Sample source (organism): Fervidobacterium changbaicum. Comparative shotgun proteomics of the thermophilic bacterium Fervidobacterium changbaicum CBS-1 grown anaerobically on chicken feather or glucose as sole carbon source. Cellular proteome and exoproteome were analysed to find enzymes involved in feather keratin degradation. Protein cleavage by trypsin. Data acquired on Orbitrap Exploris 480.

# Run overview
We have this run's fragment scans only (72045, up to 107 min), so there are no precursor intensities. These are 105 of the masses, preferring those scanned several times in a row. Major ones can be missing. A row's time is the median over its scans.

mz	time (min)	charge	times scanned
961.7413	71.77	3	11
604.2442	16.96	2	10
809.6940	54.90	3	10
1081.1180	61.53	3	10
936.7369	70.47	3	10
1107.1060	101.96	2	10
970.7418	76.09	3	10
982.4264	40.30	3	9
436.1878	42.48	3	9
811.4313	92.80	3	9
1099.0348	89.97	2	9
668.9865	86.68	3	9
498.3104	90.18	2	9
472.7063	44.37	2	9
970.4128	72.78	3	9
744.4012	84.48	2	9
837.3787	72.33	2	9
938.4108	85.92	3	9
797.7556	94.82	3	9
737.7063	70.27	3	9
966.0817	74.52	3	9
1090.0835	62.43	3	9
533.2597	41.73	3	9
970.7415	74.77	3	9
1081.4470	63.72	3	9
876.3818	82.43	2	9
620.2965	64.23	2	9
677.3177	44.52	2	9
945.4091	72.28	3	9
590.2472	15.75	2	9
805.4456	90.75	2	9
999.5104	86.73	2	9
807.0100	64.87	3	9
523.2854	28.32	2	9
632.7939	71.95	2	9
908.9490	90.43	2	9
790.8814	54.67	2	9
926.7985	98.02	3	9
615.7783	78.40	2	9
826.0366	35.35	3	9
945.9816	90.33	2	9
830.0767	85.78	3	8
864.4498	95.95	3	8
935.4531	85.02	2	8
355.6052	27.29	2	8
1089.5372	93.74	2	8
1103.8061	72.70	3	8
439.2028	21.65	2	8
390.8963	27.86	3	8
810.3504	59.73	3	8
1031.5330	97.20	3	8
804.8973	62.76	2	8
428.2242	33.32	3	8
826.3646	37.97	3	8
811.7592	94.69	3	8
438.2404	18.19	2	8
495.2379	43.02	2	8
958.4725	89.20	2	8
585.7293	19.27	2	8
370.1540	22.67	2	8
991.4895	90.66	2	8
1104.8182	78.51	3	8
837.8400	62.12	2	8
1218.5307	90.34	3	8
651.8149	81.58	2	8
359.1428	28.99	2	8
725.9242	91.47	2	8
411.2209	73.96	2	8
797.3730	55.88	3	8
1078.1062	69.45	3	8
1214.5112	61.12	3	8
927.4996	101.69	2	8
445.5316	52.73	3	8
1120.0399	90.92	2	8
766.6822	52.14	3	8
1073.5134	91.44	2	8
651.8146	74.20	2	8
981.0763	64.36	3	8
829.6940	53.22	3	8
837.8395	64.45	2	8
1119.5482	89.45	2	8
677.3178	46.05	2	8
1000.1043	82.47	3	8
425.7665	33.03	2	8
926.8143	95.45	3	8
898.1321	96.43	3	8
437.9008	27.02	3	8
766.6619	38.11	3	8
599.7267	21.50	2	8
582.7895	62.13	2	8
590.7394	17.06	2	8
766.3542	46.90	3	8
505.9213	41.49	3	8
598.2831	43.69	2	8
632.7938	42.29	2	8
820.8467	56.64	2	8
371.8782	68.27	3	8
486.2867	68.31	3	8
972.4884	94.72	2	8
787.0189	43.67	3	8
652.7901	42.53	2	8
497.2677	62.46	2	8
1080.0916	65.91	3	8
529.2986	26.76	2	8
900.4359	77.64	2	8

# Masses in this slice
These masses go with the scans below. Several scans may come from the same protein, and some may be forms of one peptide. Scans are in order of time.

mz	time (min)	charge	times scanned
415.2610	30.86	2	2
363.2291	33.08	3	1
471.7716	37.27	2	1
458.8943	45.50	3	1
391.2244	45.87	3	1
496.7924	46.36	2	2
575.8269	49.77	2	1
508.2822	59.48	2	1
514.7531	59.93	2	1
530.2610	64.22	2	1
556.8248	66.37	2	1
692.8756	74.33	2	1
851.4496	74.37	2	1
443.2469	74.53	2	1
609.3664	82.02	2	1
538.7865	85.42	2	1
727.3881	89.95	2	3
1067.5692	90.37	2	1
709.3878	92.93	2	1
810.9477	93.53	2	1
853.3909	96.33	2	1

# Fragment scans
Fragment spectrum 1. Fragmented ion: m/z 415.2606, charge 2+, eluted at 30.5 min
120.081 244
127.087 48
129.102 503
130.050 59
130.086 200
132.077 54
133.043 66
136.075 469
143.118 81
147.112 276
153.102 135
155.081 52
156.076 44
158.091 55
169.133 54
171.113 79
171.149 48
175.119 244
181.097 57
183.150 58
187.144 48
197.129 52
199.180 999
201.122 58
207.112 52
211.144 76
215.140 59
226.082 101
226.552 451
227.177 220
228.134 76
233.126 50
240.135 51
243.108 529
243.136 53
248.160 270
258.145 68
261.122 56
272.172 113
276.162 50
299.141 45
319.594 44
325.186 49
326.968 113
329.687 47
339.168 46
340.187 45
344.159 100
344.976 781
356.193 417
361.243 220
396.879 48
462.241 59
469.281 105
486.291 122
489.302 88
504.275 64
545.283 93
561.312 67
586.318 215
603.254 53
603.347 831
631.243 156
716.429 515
Peptide matches: {"LLNQITK": "50%", "ILNQITK": "50%"}
From: Uncharacterized protein (CBS1_06540, A0ABX5QSJ8)
Marked peaks (top candidate): 129.102 (y1-18); 130.086 (y1-17); 147.112 (y1); 199.180 (a2); 227.177 (b2); 248.160 (y2); 356.193 (int LNQ); 361.243 (y3); 469.281 (b4); 489.302 (y4); 586.318 (y5-17); 603.347 (y5); 716.429 (y6)

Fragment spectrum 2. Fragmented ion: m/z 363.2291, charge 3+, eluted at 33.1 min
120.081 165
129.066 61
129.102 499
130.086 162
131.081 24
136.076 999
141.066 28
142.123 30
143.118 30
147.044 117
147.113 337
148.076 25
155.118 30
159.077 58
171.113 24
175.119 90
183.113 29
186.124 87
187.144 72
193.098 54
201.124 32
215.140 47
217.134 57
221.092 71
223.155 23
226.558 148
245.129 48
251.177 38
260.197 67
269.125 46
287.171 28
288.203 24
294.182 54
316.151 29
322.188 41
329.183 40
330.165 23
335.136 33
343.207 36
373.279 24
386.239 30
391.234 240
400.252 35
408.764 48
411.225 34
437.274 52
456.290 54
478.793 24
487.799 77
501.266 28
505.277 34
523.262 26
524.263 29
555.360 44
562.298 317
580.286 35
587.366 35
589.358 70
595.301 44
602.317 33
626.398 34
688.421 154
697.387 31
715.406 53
Peptide matches: {"ITGKVDTLIK": "99%"}
From: Cell division protein FtsZ (ftsZ, A0ABX5QPP8)
Marked peaks: 129.102 (y1-18); 130.086 (y1-17); 147.113 (y1); 187.144 (y3^2); 215.140 (b2); 260.197 (y2); 287.171 (int TGK); 316.151 (int VDT); 330.165 (int DTL); 373.279 (y3); 386.239 (int TGKV); 400.252 (b4); 408.764 (y7^2); 437.274 (y8^2); 478.793 (y9-18^2); 487.799 (y9^2); 589.358 (y5); 688.421 (y6); 697.387 (b7-18); 715.406 (b7)

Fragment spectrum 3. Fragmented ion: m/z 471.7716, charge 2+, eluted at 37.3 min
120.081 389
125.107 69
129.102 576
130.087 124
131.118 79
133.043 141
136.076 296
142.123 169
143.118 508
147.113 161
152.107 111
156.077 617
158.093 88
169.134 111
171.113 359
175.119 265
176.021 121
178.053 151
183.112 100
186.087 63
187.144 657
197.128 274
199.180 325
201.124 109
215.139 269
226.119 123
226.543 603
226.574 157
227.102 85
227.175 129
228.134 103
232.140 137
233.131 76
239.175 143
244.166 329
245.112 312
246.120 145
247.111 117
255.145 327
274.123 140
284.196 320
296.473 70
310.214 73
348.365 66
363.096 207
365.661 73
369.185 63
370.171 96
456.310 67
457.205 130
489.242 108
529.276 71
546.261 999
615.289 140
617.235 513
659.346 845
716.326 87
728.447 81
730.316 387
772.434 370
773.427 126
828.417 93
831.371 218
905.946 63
Peptide matches: {"GIIIGQEGR": "99%"}
From: GTPase Era (era, A0AAE5XC52)
Marked peaks: 143.118 (a2); 158.093 (y1-17); 171.113 (b2); 175.119 (y1); 232.140 (y2); 284.196 (b3); 489.242 (y4); 546.261 (y5); 659.346 (y6); 772.434 (y7)

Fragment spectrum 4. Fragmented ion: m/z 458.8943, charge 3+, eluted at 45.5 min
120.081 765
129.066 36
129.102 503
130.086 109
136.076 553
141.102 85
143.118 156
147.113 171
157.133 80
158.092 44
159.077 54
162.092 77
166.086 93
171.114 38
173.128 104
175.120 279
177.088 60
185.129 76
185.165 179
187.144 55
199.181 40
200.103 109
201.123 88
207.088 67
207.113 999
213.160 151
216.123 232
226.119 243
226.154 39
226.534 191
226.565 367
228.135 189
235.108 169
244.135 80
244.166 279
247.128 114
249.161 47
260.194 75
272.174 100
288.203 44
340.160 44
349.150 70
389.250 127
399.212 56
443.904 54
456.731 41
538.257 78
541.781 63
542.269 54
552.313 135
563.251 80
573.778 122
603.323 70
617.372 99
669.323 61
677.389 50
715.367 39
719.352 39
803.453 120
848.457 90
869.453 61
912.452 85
Peptide matches: {"FDKDGPYYTLR": "95%"}
From: 30S ribosomal protein S30 (CBS1_09850, A0AAE6CER3)
Marked peaks: 120.081 (imm(F)); 136.076 (imm(Y)); 158.092 (y1-17); 175.120 (y1); 235.108 (a2); 288.203 (y2); 389.250 (y3); 552.313 (y4); 563.251 (b5); 715.367 (y5); 869.453 (y7)

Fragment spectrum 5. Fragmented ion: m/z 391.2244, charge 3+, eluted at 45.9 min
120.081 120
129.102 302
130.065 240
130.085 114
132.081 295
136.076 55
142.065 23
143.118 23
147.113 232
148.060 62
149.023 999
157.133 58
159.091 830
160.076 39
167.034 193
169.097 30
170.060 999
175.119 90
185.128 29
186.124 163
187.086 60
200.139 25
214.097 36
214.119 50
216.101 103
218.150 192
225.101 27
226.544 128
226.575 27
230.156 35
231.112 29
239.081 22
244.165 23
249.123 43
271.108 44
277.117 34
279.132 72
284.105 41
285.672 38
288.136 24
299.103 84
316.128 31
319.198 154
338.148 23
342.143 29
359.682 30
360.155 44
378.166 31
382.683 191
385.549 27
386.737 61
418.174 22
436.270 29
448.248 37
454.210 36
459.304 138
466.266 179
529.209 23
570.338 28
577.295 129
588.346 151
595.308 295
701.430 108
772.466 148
Peptide matches: {"WNVALEGVKR": "99%"}
From: Cell division protein FtsZ (ftsZ, A0ABX5QPP8)
Marked peaks: 159.091 (imm(W)); 175.119 (y1); 230.156 (y4^2); 284.105 (b2-17); 285.672 (y5-18^2); 385.549 (prec-17^3); 386.737 (y7^2); 436.270 (y8^2); 454.210 (b4-17); 459.304 (y4); 570.338 (y5-18); 588.346 (y5); 701.430 (y6); 772.466 (y7)

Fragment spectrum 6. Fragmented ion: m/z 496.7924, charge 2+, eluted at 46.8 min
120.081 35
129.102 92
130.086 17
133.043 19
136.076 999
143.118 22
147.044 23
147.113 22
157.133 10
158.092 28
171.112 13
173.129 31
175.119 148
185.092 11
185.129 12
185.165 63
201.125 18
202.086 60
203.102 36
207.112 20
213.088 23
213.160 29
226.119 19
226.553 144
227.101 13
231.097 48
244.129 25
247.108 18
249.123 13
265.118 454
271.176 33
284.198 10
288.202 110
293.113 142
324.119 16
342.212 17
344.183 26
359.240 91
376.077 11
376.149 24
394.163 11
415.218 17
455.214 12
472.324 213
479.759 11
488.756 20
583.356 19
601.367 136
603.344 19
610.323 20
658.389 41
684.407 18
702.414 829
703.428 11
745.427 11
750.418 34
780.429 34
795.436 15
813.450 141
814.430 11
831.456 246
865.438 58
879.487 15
Peptide matches: {"IVAVTFTNK": "90%"}
From: DNA 3'-5' helicase (CBS1_06090, A0ABX5QS87)
Marked peaks: 120.081 (imm(F)); 129.102 (y1-18); 130.086 (y1-17); 147.113 (y1); 185.165 (a2); 213.160 (b2); 244.129 (y2-17); 284.198 (b3); 610.323 (y5); 780.429 (y7); 879.487 (y8)

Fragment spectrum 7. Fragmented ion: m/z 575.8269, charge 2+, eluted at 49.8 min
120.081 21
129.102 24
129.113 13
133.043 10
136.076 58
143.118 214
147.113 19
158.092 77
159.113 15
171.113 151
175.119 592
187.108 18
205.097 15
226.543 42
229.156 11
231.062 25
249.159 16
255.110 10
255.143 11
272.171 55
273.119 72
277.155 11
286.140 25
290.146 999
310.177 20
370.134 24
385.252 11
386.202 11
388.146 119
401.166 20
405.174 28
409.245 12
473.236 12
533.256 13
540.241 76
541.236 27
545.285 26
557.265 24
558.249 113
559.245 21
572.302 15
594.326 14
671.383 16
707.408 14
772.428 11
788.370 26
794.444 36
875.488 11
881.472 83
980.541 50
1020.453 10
Peptide matches: {"AVVSSLNAVYK": "99%"}
From: Ion-translocating oxidoreductase complex subunit G (rnfG, A0ABX5QTK4)
Marked peaks: 129.102 (y1-18); 136.076 (imm(Y)); 143.118 (a2); 147.113 (y1); 171.113 (b2); 310.177 (y2); 386.202 (int SLNA); 409.245 (y3); 594.326 (y5); 707.408 (y6); 794.444 (y7); 881.472 (y8); 980.541 (y9)

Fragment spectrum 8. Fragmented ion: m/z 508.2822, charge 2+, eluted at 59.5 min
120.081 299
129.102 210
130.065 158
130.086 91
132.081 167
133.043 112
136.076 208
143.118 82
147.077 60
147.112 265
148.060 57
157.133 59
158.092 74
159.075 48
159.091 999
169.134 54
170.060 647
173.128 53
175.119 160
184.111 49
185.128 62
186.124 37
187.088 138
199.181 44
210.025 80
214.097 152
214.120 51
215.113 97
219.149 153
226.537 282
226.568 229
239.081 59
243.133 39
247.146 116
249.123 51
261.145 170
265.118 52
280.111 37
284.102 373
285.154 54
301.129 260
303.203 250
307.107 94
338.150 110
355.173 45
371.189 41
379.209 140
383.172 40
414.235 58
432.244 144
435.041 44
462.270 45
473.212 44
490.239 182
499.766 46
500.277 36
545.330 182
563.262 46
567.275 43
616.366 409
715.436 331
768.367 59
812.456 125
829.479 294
Compared with scan 5, this peptide measures about 156.10 Da lighter. Moved by the same mass: that scan's y4 to 303.203 (y3 here), y5 to 432.244 (y4 here), y6 to 545.330 (y5 here), y7 to 616.366 (y6 here).
Peptide matches: {"WNVALEGVK": "99%"}
From: Cell division protein FtsZ (ftsZ, A0ABX5QPP8)
Marked peaks: 129.102 (y1-18); 130.086 (y1-17); 147.112 (y1); 157.133 (int AL-28); 159.091 (imm(W)); 185.128 (int AL); 186.124 (int NV-28); 214.120 (int NV); 243.133 (int LE); 284.102 (b2-17); 285.154 (int NVA); 301.129 (b2); 303.203 (y3); 383.172 (b3-17); 414.235 (y4-18); 432.244 (y4); 499.766 (prec-17^2); 545.330 (y5); 616.366 (y6); 715.436 (y7); 812.456 (y8-17); 829.479 (y8)

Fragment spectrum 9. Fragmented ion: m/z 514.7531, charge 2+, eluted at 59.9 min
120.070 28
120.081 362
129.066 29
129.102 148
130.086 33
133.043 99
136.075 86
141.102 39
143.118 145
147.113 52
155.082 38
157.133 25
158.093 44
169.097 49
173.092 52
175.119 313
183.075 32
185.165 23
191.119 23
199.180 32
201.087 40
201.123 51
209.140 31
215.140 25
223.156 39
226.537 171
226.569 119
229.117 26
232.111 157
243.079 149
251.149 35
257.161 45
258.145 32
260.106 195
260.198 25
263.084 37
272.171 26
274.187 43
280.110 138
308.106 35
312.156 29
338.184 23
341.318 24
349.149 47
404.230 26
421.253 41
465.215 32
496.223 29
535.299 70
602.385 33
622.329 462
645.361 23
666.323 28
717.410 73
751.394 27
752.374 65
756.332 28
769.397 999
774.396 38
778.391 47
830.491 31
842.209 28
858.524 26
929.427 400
Peptide matches: {"VC[Carbamidomethyl]FSNFVR": "99%"}
From: Restriction endonuclease subunit S (CBS1_10235, A0AAE5XD03)
Marked peaks: 120.081 (imm(F)); 133.043 (imm(C(cam))); 158.093 (y1-17); 175.119 (y1); 232.111 (a2); 257.161 (y2-17); 260.106 (b2); 274.187 (y2); 280.110 (int C[Carbamidomethyl]F-28); 308.106 (int C[Carbamidomethyl]F); 349.149 (int FSN); 404.230 (y3-17); 421.253 (y3); 465.215 (y7^2); 535.299 (y4); 622.329 (y5); 752.374 (y6-17); 769.397 (y6); 929.427 (y7)

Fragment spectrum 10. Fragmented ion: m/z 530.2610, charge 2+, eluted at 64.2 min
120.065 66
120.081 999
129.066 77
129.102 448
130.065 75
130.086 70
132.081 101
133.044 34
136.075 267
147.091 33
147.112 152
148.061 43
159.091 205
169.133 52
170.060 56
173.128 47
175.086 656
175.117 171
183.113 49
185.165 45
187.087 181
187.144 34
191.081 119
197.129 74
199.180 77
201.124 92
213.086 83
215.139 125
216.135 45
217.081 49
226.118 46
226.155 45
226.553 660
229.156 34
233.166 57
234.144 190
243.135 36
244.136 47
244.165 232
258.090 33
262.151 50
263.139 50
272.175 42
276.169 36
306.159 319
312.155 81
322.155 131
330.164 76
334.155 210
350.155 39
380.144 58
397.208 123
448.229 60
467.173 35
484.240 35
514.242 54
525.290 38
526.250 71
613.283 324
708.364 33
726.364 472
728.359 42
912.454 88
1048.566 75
Peptide matches: {"FWISEYSK": "99%"}
From: Restriction endonuclease subunit S (CBS1_10235, A0AAE5XD03)
Marked peaks: 120.081 (imm(F)); 129.102 (y1-18); 130.086 (y1-17); 136.075 (imm(Y)); 147.112 (y1); 159.091 (imm(W)); 173.128 (int IS-28); 183.113 (int IS-18); 201.124 (int IS); 216.135 (y2-18); 217.081 (int SE); 234.144 (y2); 306.159 (a2); 312.155 (int ISE-18); 330.164 (int ISE); 334.155 (b2); 380.144 (int SEY); 397.208 (y3); 467.173 (int SEYS); 526.250 (y4); 613.283 (y5); 726.364 (y6); 912.454 (y7)

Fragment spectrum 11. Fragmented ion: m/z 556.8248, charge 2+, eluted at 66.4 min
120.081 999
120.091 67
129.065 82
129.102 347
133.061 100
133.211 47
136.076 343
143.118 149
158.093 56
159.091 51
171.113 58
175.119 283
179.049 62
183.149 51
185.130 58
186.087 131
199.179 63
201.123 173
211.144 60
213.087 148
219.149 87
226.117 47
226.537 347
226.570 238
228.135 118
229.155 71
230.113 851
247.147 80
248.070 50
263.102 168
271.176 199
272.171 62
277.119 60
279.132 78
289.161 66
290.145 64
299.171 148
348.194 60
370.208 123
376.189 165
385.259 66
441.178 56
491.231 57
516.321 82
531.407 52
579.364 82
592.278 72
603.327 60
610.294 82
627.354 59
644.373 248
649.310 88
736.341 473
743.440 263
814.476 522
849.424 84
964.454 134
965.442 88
Peptide matches: {"AGGLAVQILDR": "99%"}
From: 33 kDa chaperonin (hslO, A0ABX5QTH4)
Marked peaks: 129.065 (b2); 158.093 (a3); 175.119 (y1); 186.087 (b3); 228.135 (int GGL); 271.176 (a4); 290.145 (y2); 299.171 (b4); 370.208 (b5); 644.373 (y5); 743.440 (y6); 814.476 (y7)

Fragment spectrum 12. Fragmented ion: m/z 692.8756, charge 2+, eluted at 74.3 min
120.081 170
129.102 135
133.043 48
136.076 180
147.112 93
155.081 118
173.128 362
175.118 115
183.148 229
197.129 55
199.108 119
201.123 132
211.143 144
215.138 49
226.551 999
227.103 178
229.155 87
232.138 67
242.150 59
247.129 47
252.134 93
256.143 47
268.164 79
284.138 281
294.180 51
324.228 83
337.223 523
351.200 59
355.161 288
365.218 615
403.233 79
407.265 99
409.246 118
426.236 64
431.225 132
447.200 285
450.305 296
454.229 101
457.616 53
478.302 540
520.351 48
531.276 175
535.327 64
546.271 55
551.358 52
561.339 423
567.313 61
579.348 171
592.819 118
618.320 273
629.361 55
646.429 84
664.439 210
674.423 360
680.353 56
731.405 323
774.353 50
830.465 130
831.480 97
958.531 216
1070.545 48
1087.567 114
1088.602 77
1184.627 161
Peptide matches: {"SIPEQVISGIEGR": "99%"}
From: 33 kDa chaperonin (hslO, A0ABX5QTH4)
Marked peaks: 173.128 (a2); 175.118 (y1); 201.123 (b2); 232.138 (y2); 592.819 (y11^2); 618.320 (y6); 731.405 (y7); 830.465 (y8); 958.531 (y9); 1070.545 (y10-17); 1087.567 (y10); 1184.627 (y11)

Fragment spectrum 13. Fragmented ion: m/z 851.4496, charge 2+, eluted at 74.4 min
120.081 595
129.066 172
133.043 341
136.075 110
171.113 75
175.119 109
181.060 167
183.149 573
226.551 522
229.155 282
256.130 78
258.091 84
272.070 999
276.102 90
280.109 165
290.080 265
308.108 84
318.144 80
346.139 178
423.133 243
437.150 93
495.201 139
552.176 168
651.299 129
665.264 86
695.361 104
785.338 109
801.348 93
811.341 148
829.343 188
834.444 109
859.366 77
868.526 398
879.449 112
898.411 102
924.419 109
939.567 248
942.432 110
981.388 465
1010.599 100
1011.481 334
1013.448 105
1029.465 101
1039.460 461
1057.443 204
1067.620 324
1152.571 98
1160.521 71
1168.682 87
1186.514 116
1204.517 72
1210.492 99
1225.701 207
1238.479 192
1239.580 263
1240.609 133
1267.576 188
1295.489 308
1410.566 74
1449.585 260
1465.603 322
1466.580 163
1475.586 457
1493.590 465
Peptide matches: {"GFGGGTGTGAAPVIAEIAR": "90%"}
From: Cell division protein FtsZ (ftsZ, A0ABX5QPP8)
Marked peaks: 120.081 (imm(F)); 175.119 (y1); 868.526 (y8); 939.567 (y9); 1010.599 (y10); 1067.620 (y11); 1168.682 (y12); 1225.701 (y13)

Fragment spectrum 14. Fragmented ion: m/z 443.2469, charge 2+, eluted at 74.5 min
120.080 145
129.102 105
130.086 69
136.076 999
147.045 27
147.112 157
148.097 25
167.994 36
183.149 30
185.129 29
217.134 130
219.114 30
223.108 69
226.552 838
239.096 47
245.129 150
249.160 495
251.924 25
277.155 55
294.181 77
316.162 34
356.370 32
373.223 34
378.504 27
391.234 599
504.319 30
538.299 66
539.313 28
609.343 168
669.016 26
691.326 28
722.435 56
Peptide matches: {"YIAFPFK": "99%"}
From: Restriction endonuclease subunit S (CBS1_10235, A0AAE5XD03)
Marked peaks: 120.080 (imm(F)); 129.102 (y1-18); 130.086 (y1-17); 136.076 (imm(Y)); 147.112 (y1); 185.129 (int IA); 217.134 (int FP-28); 219.114 (int AF); 245.129 (int FP); 249.160 (a2); 277.155 (b2); 294.181 (y2); 373.223 (y3-18); 391.234 (y3); 538.299 (y4); 609.343 (y5); 722.435 (y6)

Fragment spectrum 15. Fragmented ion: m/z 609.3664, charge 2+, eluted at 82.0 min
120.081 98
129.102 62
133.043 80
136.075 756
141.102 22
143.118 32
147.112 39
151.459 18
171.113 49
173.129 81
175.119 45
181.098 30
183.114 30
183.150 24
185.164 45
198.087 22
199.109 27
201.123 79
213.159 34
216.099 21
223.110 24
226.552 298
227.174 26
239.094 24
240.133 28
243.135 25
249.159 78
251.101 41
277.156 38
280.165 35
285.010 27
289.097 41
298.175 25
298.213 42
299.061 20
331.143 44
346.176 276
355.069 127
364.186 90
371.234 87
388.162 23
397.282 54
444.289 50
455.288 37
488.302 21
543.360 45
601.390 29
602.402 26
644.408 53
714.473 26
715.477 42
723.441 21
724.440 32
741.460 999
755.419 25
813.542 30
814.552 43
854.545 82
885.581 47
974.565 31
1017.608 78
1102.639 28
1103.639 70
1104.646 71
Peptide matches: {"LSYLPTVVLGR": "99%"}
From: 33 kDa chaperonin (hslO, A0ABX5QTH4)
Marked peaks: 136.075 (imm(Y)); 173.129 (a2); 175.119 (y1); 181.098 (int PT-18); 183.114 (b2-18); 185.164 (int VL-28); 199.109 (int PT); 201.123 (b2); 213.159 (int VL); 223.110 (int SY-28); 249.159 (int YL-28); 251.101 (int SY); 277.156 (int YL); 280.165 (int PTV-18); 298.175 (int PTV); 346.176 (b3-18); 364.186 (b3); 371.234 (y7^2); 444.289 (y4); 543.360 (y5); 644.408 (y6); 724.440 (y7-17); 741.460 (y7); 854.545 (y8); 1017.608 (y9); 1104.646 (y10)
Apparently also in the isolation window: IGC[Carbamidomethyl]AVIIEVLK (2+), giving 147.112 (y1); 171.113 (b2); 331.143 (b3); 601.390 (y5); 714.473 (y6); 813.542 (y7)

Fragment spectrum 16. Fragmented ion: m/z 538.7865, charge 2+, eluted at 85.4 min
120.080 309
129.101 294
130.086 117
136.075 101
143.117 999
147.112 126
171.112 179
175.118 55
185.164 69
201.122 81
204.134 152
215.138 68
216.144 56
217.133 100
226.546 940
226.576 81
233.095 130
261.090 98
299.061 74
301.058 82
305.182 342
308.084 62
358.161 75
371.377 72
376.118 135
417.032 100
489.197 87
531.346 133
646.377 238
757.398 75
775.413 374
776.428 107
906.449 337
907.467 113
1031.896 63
Peptide matches: {"GLMEDLLTGK": "99%"}
From: Restriction endonuclease subunit S (CBS1_10235, A0AAE5XD03)
Marked peaks: 129.101 (y1-18); 130.086 (y1-17); 143.117 (a2); 147.112 (y1); 171.112 (b2); 204.134 (y2); 215.138 (int LT); 233.095 (int ME-28); 261.090 (int ME); 305.182 (y3); 358.161 (int EDL); 376.118 (int MED); 489.197 (int LMED); 531.346 (y5); 646.377 (y6); 757.398 (y7-18); 775.413 (y7); 906.449 (y8)

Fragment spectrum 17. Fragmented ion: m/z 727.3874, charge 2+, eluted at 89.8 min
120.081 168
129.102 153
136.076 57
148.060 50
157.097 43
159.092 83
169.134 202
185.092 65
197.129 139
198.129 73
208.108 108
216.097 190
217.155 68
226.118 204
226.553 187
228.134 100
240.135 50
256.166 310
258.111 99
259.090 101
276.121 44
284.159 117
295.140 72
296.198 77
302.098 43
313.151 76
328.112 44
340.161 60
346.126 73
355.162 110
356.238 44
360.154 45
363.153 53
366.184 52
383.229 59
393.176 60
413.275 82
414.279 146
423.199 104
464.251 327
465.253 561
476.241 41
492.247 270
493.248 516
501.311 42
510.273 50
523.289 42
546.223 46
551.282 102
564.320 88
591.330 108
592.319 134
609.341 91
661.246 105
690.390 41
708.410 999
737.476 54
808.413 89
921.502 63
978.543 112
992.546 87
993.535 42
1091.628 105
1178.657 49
Peptide matches: {"LNSFAITNFLGEK": "90%"}
From: 33 kDa chaperonin (hslO, A0ABX5QTH4)
Marked peaks: 120.081 (imm(F)); 129.102 (y1-18); 228.134 (b2); 808.413 (y7); 921.502 (y8); 992.546 (y9)

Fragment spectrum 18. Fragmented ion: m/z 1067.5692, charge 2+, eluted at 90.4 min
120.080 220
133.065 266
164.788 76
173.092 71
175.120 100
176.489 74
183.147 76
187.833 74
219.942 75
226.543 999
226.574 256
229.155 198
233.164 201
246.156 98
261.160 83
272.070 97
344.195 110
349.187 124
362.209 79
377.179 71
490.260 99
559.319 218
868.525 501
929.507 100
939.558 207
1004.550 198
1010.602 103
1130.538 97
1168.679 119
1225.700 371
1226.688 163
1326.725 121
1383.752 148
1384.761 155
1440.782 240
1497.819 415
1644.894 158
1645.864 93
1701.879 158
Compared with scan 13, this peptide measures about 432.24 Da heavier. The peaks in common include scan 13's y1, y8, y9, y10, y12 and y13.
Peptide matches: {"FITAGFGGGTGTGAAPVIAEIAR": "99%"}
From: Cell division protein FtsZ (ftsZ, A0ABX5QPP8)
Marked peaks: 120.080 (imm(F)); 173.092 (int TA); 175.120 (y1); 233.164 (a2); 246.156 (y2); 261.160 (b2); 344.195 (b3-18); 362.209 (b3); 377.179 (int TAGF); 490.260 (b5); 559.319 (y5); 868.525 (y8); 939.558 (y9); 1010.602 (y10); 1168.679 (y12); 1225.700 (y13); 1326.725 (y14); 1383.752 (y15); 1384.761 (y15+i); 1440.782 (y16); 1497.819 (y17); 1644.894 (y18); 1701.879 (y19)

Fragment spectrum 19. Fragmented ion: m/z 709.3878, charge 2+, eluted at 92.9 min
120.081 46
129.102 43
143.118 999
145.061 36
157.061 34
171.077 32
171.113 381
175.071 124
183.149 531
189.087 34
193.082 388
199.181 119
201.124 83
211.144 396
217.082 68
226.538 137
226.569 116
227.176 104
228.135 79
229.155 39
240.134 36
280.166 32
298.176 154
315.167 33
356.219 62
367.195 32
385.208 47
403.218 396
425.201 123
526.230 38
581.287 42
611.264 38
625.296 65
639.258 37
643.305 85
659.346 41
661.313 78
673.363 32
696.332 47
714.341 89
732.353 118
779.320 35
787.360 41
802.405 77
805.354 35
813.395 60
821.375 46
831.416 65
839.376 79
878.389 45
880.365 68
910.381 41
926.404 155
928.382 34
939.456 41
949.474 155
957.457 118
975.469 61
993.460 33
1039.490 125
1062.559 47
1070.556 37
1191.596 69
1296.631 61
Peptide matches: {"LLEIFEEAGGALR": "90%"}
From: DNA 3'-5' helicase (CBS1_06090, A0ABX5QS87)
Marked peaks: 120.081 (imm(F)); 199.181 (a2); 227.176 (b2); 356.219 (b3); 673.363 (y7); 802.405 (y8); 949.474 (y9); 1062.559 (y10); 1191.596 (y11)

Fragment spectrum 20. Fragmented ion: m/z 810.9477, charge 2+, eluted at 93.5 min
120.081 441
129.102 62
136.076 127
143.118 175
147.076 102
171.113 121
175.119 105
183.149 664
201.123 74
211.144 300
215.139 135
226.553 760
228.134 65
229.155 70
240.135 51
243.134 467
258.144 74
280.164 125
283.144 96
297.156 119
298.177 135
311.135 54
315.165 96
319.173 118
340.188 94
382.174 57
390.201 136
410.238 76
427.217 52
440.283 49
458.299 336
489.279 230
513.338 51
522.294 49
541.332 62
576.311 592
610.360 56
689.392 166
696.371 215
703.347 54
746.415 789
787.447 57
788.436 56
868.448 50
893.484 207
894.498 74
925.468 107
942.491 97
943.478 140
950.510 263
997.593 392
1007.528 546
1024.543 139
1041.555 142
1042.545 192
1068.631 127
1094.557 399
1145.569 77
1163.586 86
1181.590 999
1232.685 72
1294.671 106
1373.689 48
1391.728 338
Peptide matches: {"IEFYAPIESIPTIK": "90%"}
From: Uncharacterized protein (CBS1_06540, A0ABX5QSJ8)
Marked peaks: 120.081 (imm(F)); 129.102 (y1-18); 136.076 (imm(Y)); 215.139 (a2); 243.134 (b2); 280.164 (int SIP-18); 298.177 (int SIP); 340.188 (int PIE); 382.174 (int FYA); 390.201 (b3); 427.217 (int PIES); 440.283 (y4-18); 458.299 (y4); 703.347 (b6-18); 787.447 (y7); 997.593 (y9); 1068.631 (y10); 1145.569 (b10-18); 1163.586 (b10)

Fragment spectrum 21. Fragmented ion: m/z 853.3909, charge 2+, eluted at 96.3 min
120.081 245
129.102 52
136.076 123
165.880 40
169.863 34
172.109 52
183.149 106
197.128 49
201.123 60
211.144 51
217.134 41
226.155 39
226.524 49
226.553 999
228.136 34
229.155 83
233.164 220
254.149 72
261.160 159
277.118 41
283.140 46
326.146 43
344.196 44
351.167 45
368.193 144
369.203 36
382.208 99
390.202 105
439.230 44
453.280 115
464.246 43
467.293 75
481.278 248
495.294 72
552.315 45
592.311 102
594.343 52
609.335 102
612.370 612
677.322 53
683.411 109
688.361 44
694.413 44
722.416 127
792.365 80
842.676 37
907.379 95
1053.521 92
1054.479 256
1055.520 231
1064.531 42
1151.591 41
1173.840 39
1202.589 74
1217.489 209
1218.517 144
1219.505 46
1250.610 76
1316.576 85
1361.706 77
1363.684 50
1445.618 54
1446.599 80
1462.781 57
Peptide matches: {"LFEVYFDDEFRPE": "90%"}
From: Uncharacterized protein (CBS1_06540, A0ABX5QSJ8)
Marked peaks: 120.081 (imm(F)); 136.076 (imm(Y)); 233.164 (a2); 261.160 (b2); 390.202 (b3); 677.322 (y5); 907.379 (y7); 1316.576 (y10); 1445.618 (y11)

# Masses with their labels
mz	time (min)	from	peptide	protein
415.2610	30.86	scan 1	LLNQITK (I or L uncertain)	Uncharacterized protein (A0ABX5QSJ8)
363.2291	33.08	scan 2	ITGKVDTLIK	ftsZ
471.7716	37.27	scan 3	GIIIGQEGR	era
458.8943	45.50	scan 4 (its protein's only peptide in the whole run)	FDKDGPYYTLR	30S ribosomal protein S30 (A0AAE6CER3) (rests on one peptide)
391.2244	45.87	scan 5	WNVALEGVKR	ftsZ
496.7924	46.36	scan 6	IVAVTFTNK	DNA 3'-5' helicase (A0ABX5QS87)
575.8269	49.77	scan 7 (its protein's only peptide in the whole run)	AVVSSLNAVYK	rnfG (rests on one peptide)
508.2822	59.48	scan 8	WNVALEGVK	ftsZ
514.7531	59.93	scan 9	VC[Carbamidomethyl]FSNFVR	Restriction endonuclease subunit S (A0AAE5XD03)
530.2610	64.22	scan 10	FWISEYSK	Restriction endonuclease subunit S (A0AAE5XD03)
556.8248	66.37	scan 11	AGGLAVQILDR	hslO
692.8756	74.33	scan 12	SIPEQVISGIEGR	hslO
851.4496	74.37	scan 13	GFGGGTGTGAAPVIAEIAR	ftsZ
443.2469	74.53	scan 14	YIAFPFK	Restriction endonuclease subunit S (A0AAE5XD03)
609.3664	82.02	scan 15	LSYLPTVVLGR	hslO
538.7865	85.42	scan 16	GLMEDLLTGK	Restriction endonuclease subunit S (A0AAE5XD03)
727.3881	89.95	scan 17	LNSFAITNFLGEK	hslO
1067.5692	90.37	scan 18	FITAGFGGGTGTGAAPVIAEIAR	ftsZ
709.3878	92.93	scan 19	LLEIFEEAGGALR	DNA 3'-5' helicase (A0ABX5QS87)
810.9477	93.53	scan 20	IEFYAPIESIPTIK	Uncharacterized protein (A0ABX5QSJ8)
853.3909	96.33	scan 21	LFEVYFDDEFRPE	Uncharacterized protein (A0ABX5QSJ8)

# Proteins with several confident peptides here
- Scans 1, 20 and 21: 3 peptides of Uncharacterized protein (CBS1_06540, A0ABX5QSJ8). These scans cover residues 23-29, 49-62 and 142-154 of its 169 residues.
- Scans 2, 5, 8, 13 and 18: 5 peptides of Cell division protein FtsZ (ftsZ, A0ABX5QPP8). These scans cover residues 109-131 and 153-172 of its 353 residues.
- Scans 6 and 19: 2 peptides of DNA 3'-5' helicase (CBS1_06090, A0ABX5QS87). These scans cover residues 58-66 and 238-250 of its 1211 residues.
- Scans 9, 10, 14 and 16: 4 peptides of Restriction endonuclease subunit S (CBS1_10235, A0AAE5XD03). These scans cover residues 80-86, 125-132, 312-319 and 408-417 of its 432 residues.
- Scans 11, 12, 15 and 17: 4 peptides of 33 kDa chaperonin (hslO, A0ABX5QTH4). These scans cover residues 34-44 and 170-206 of its 293 residues.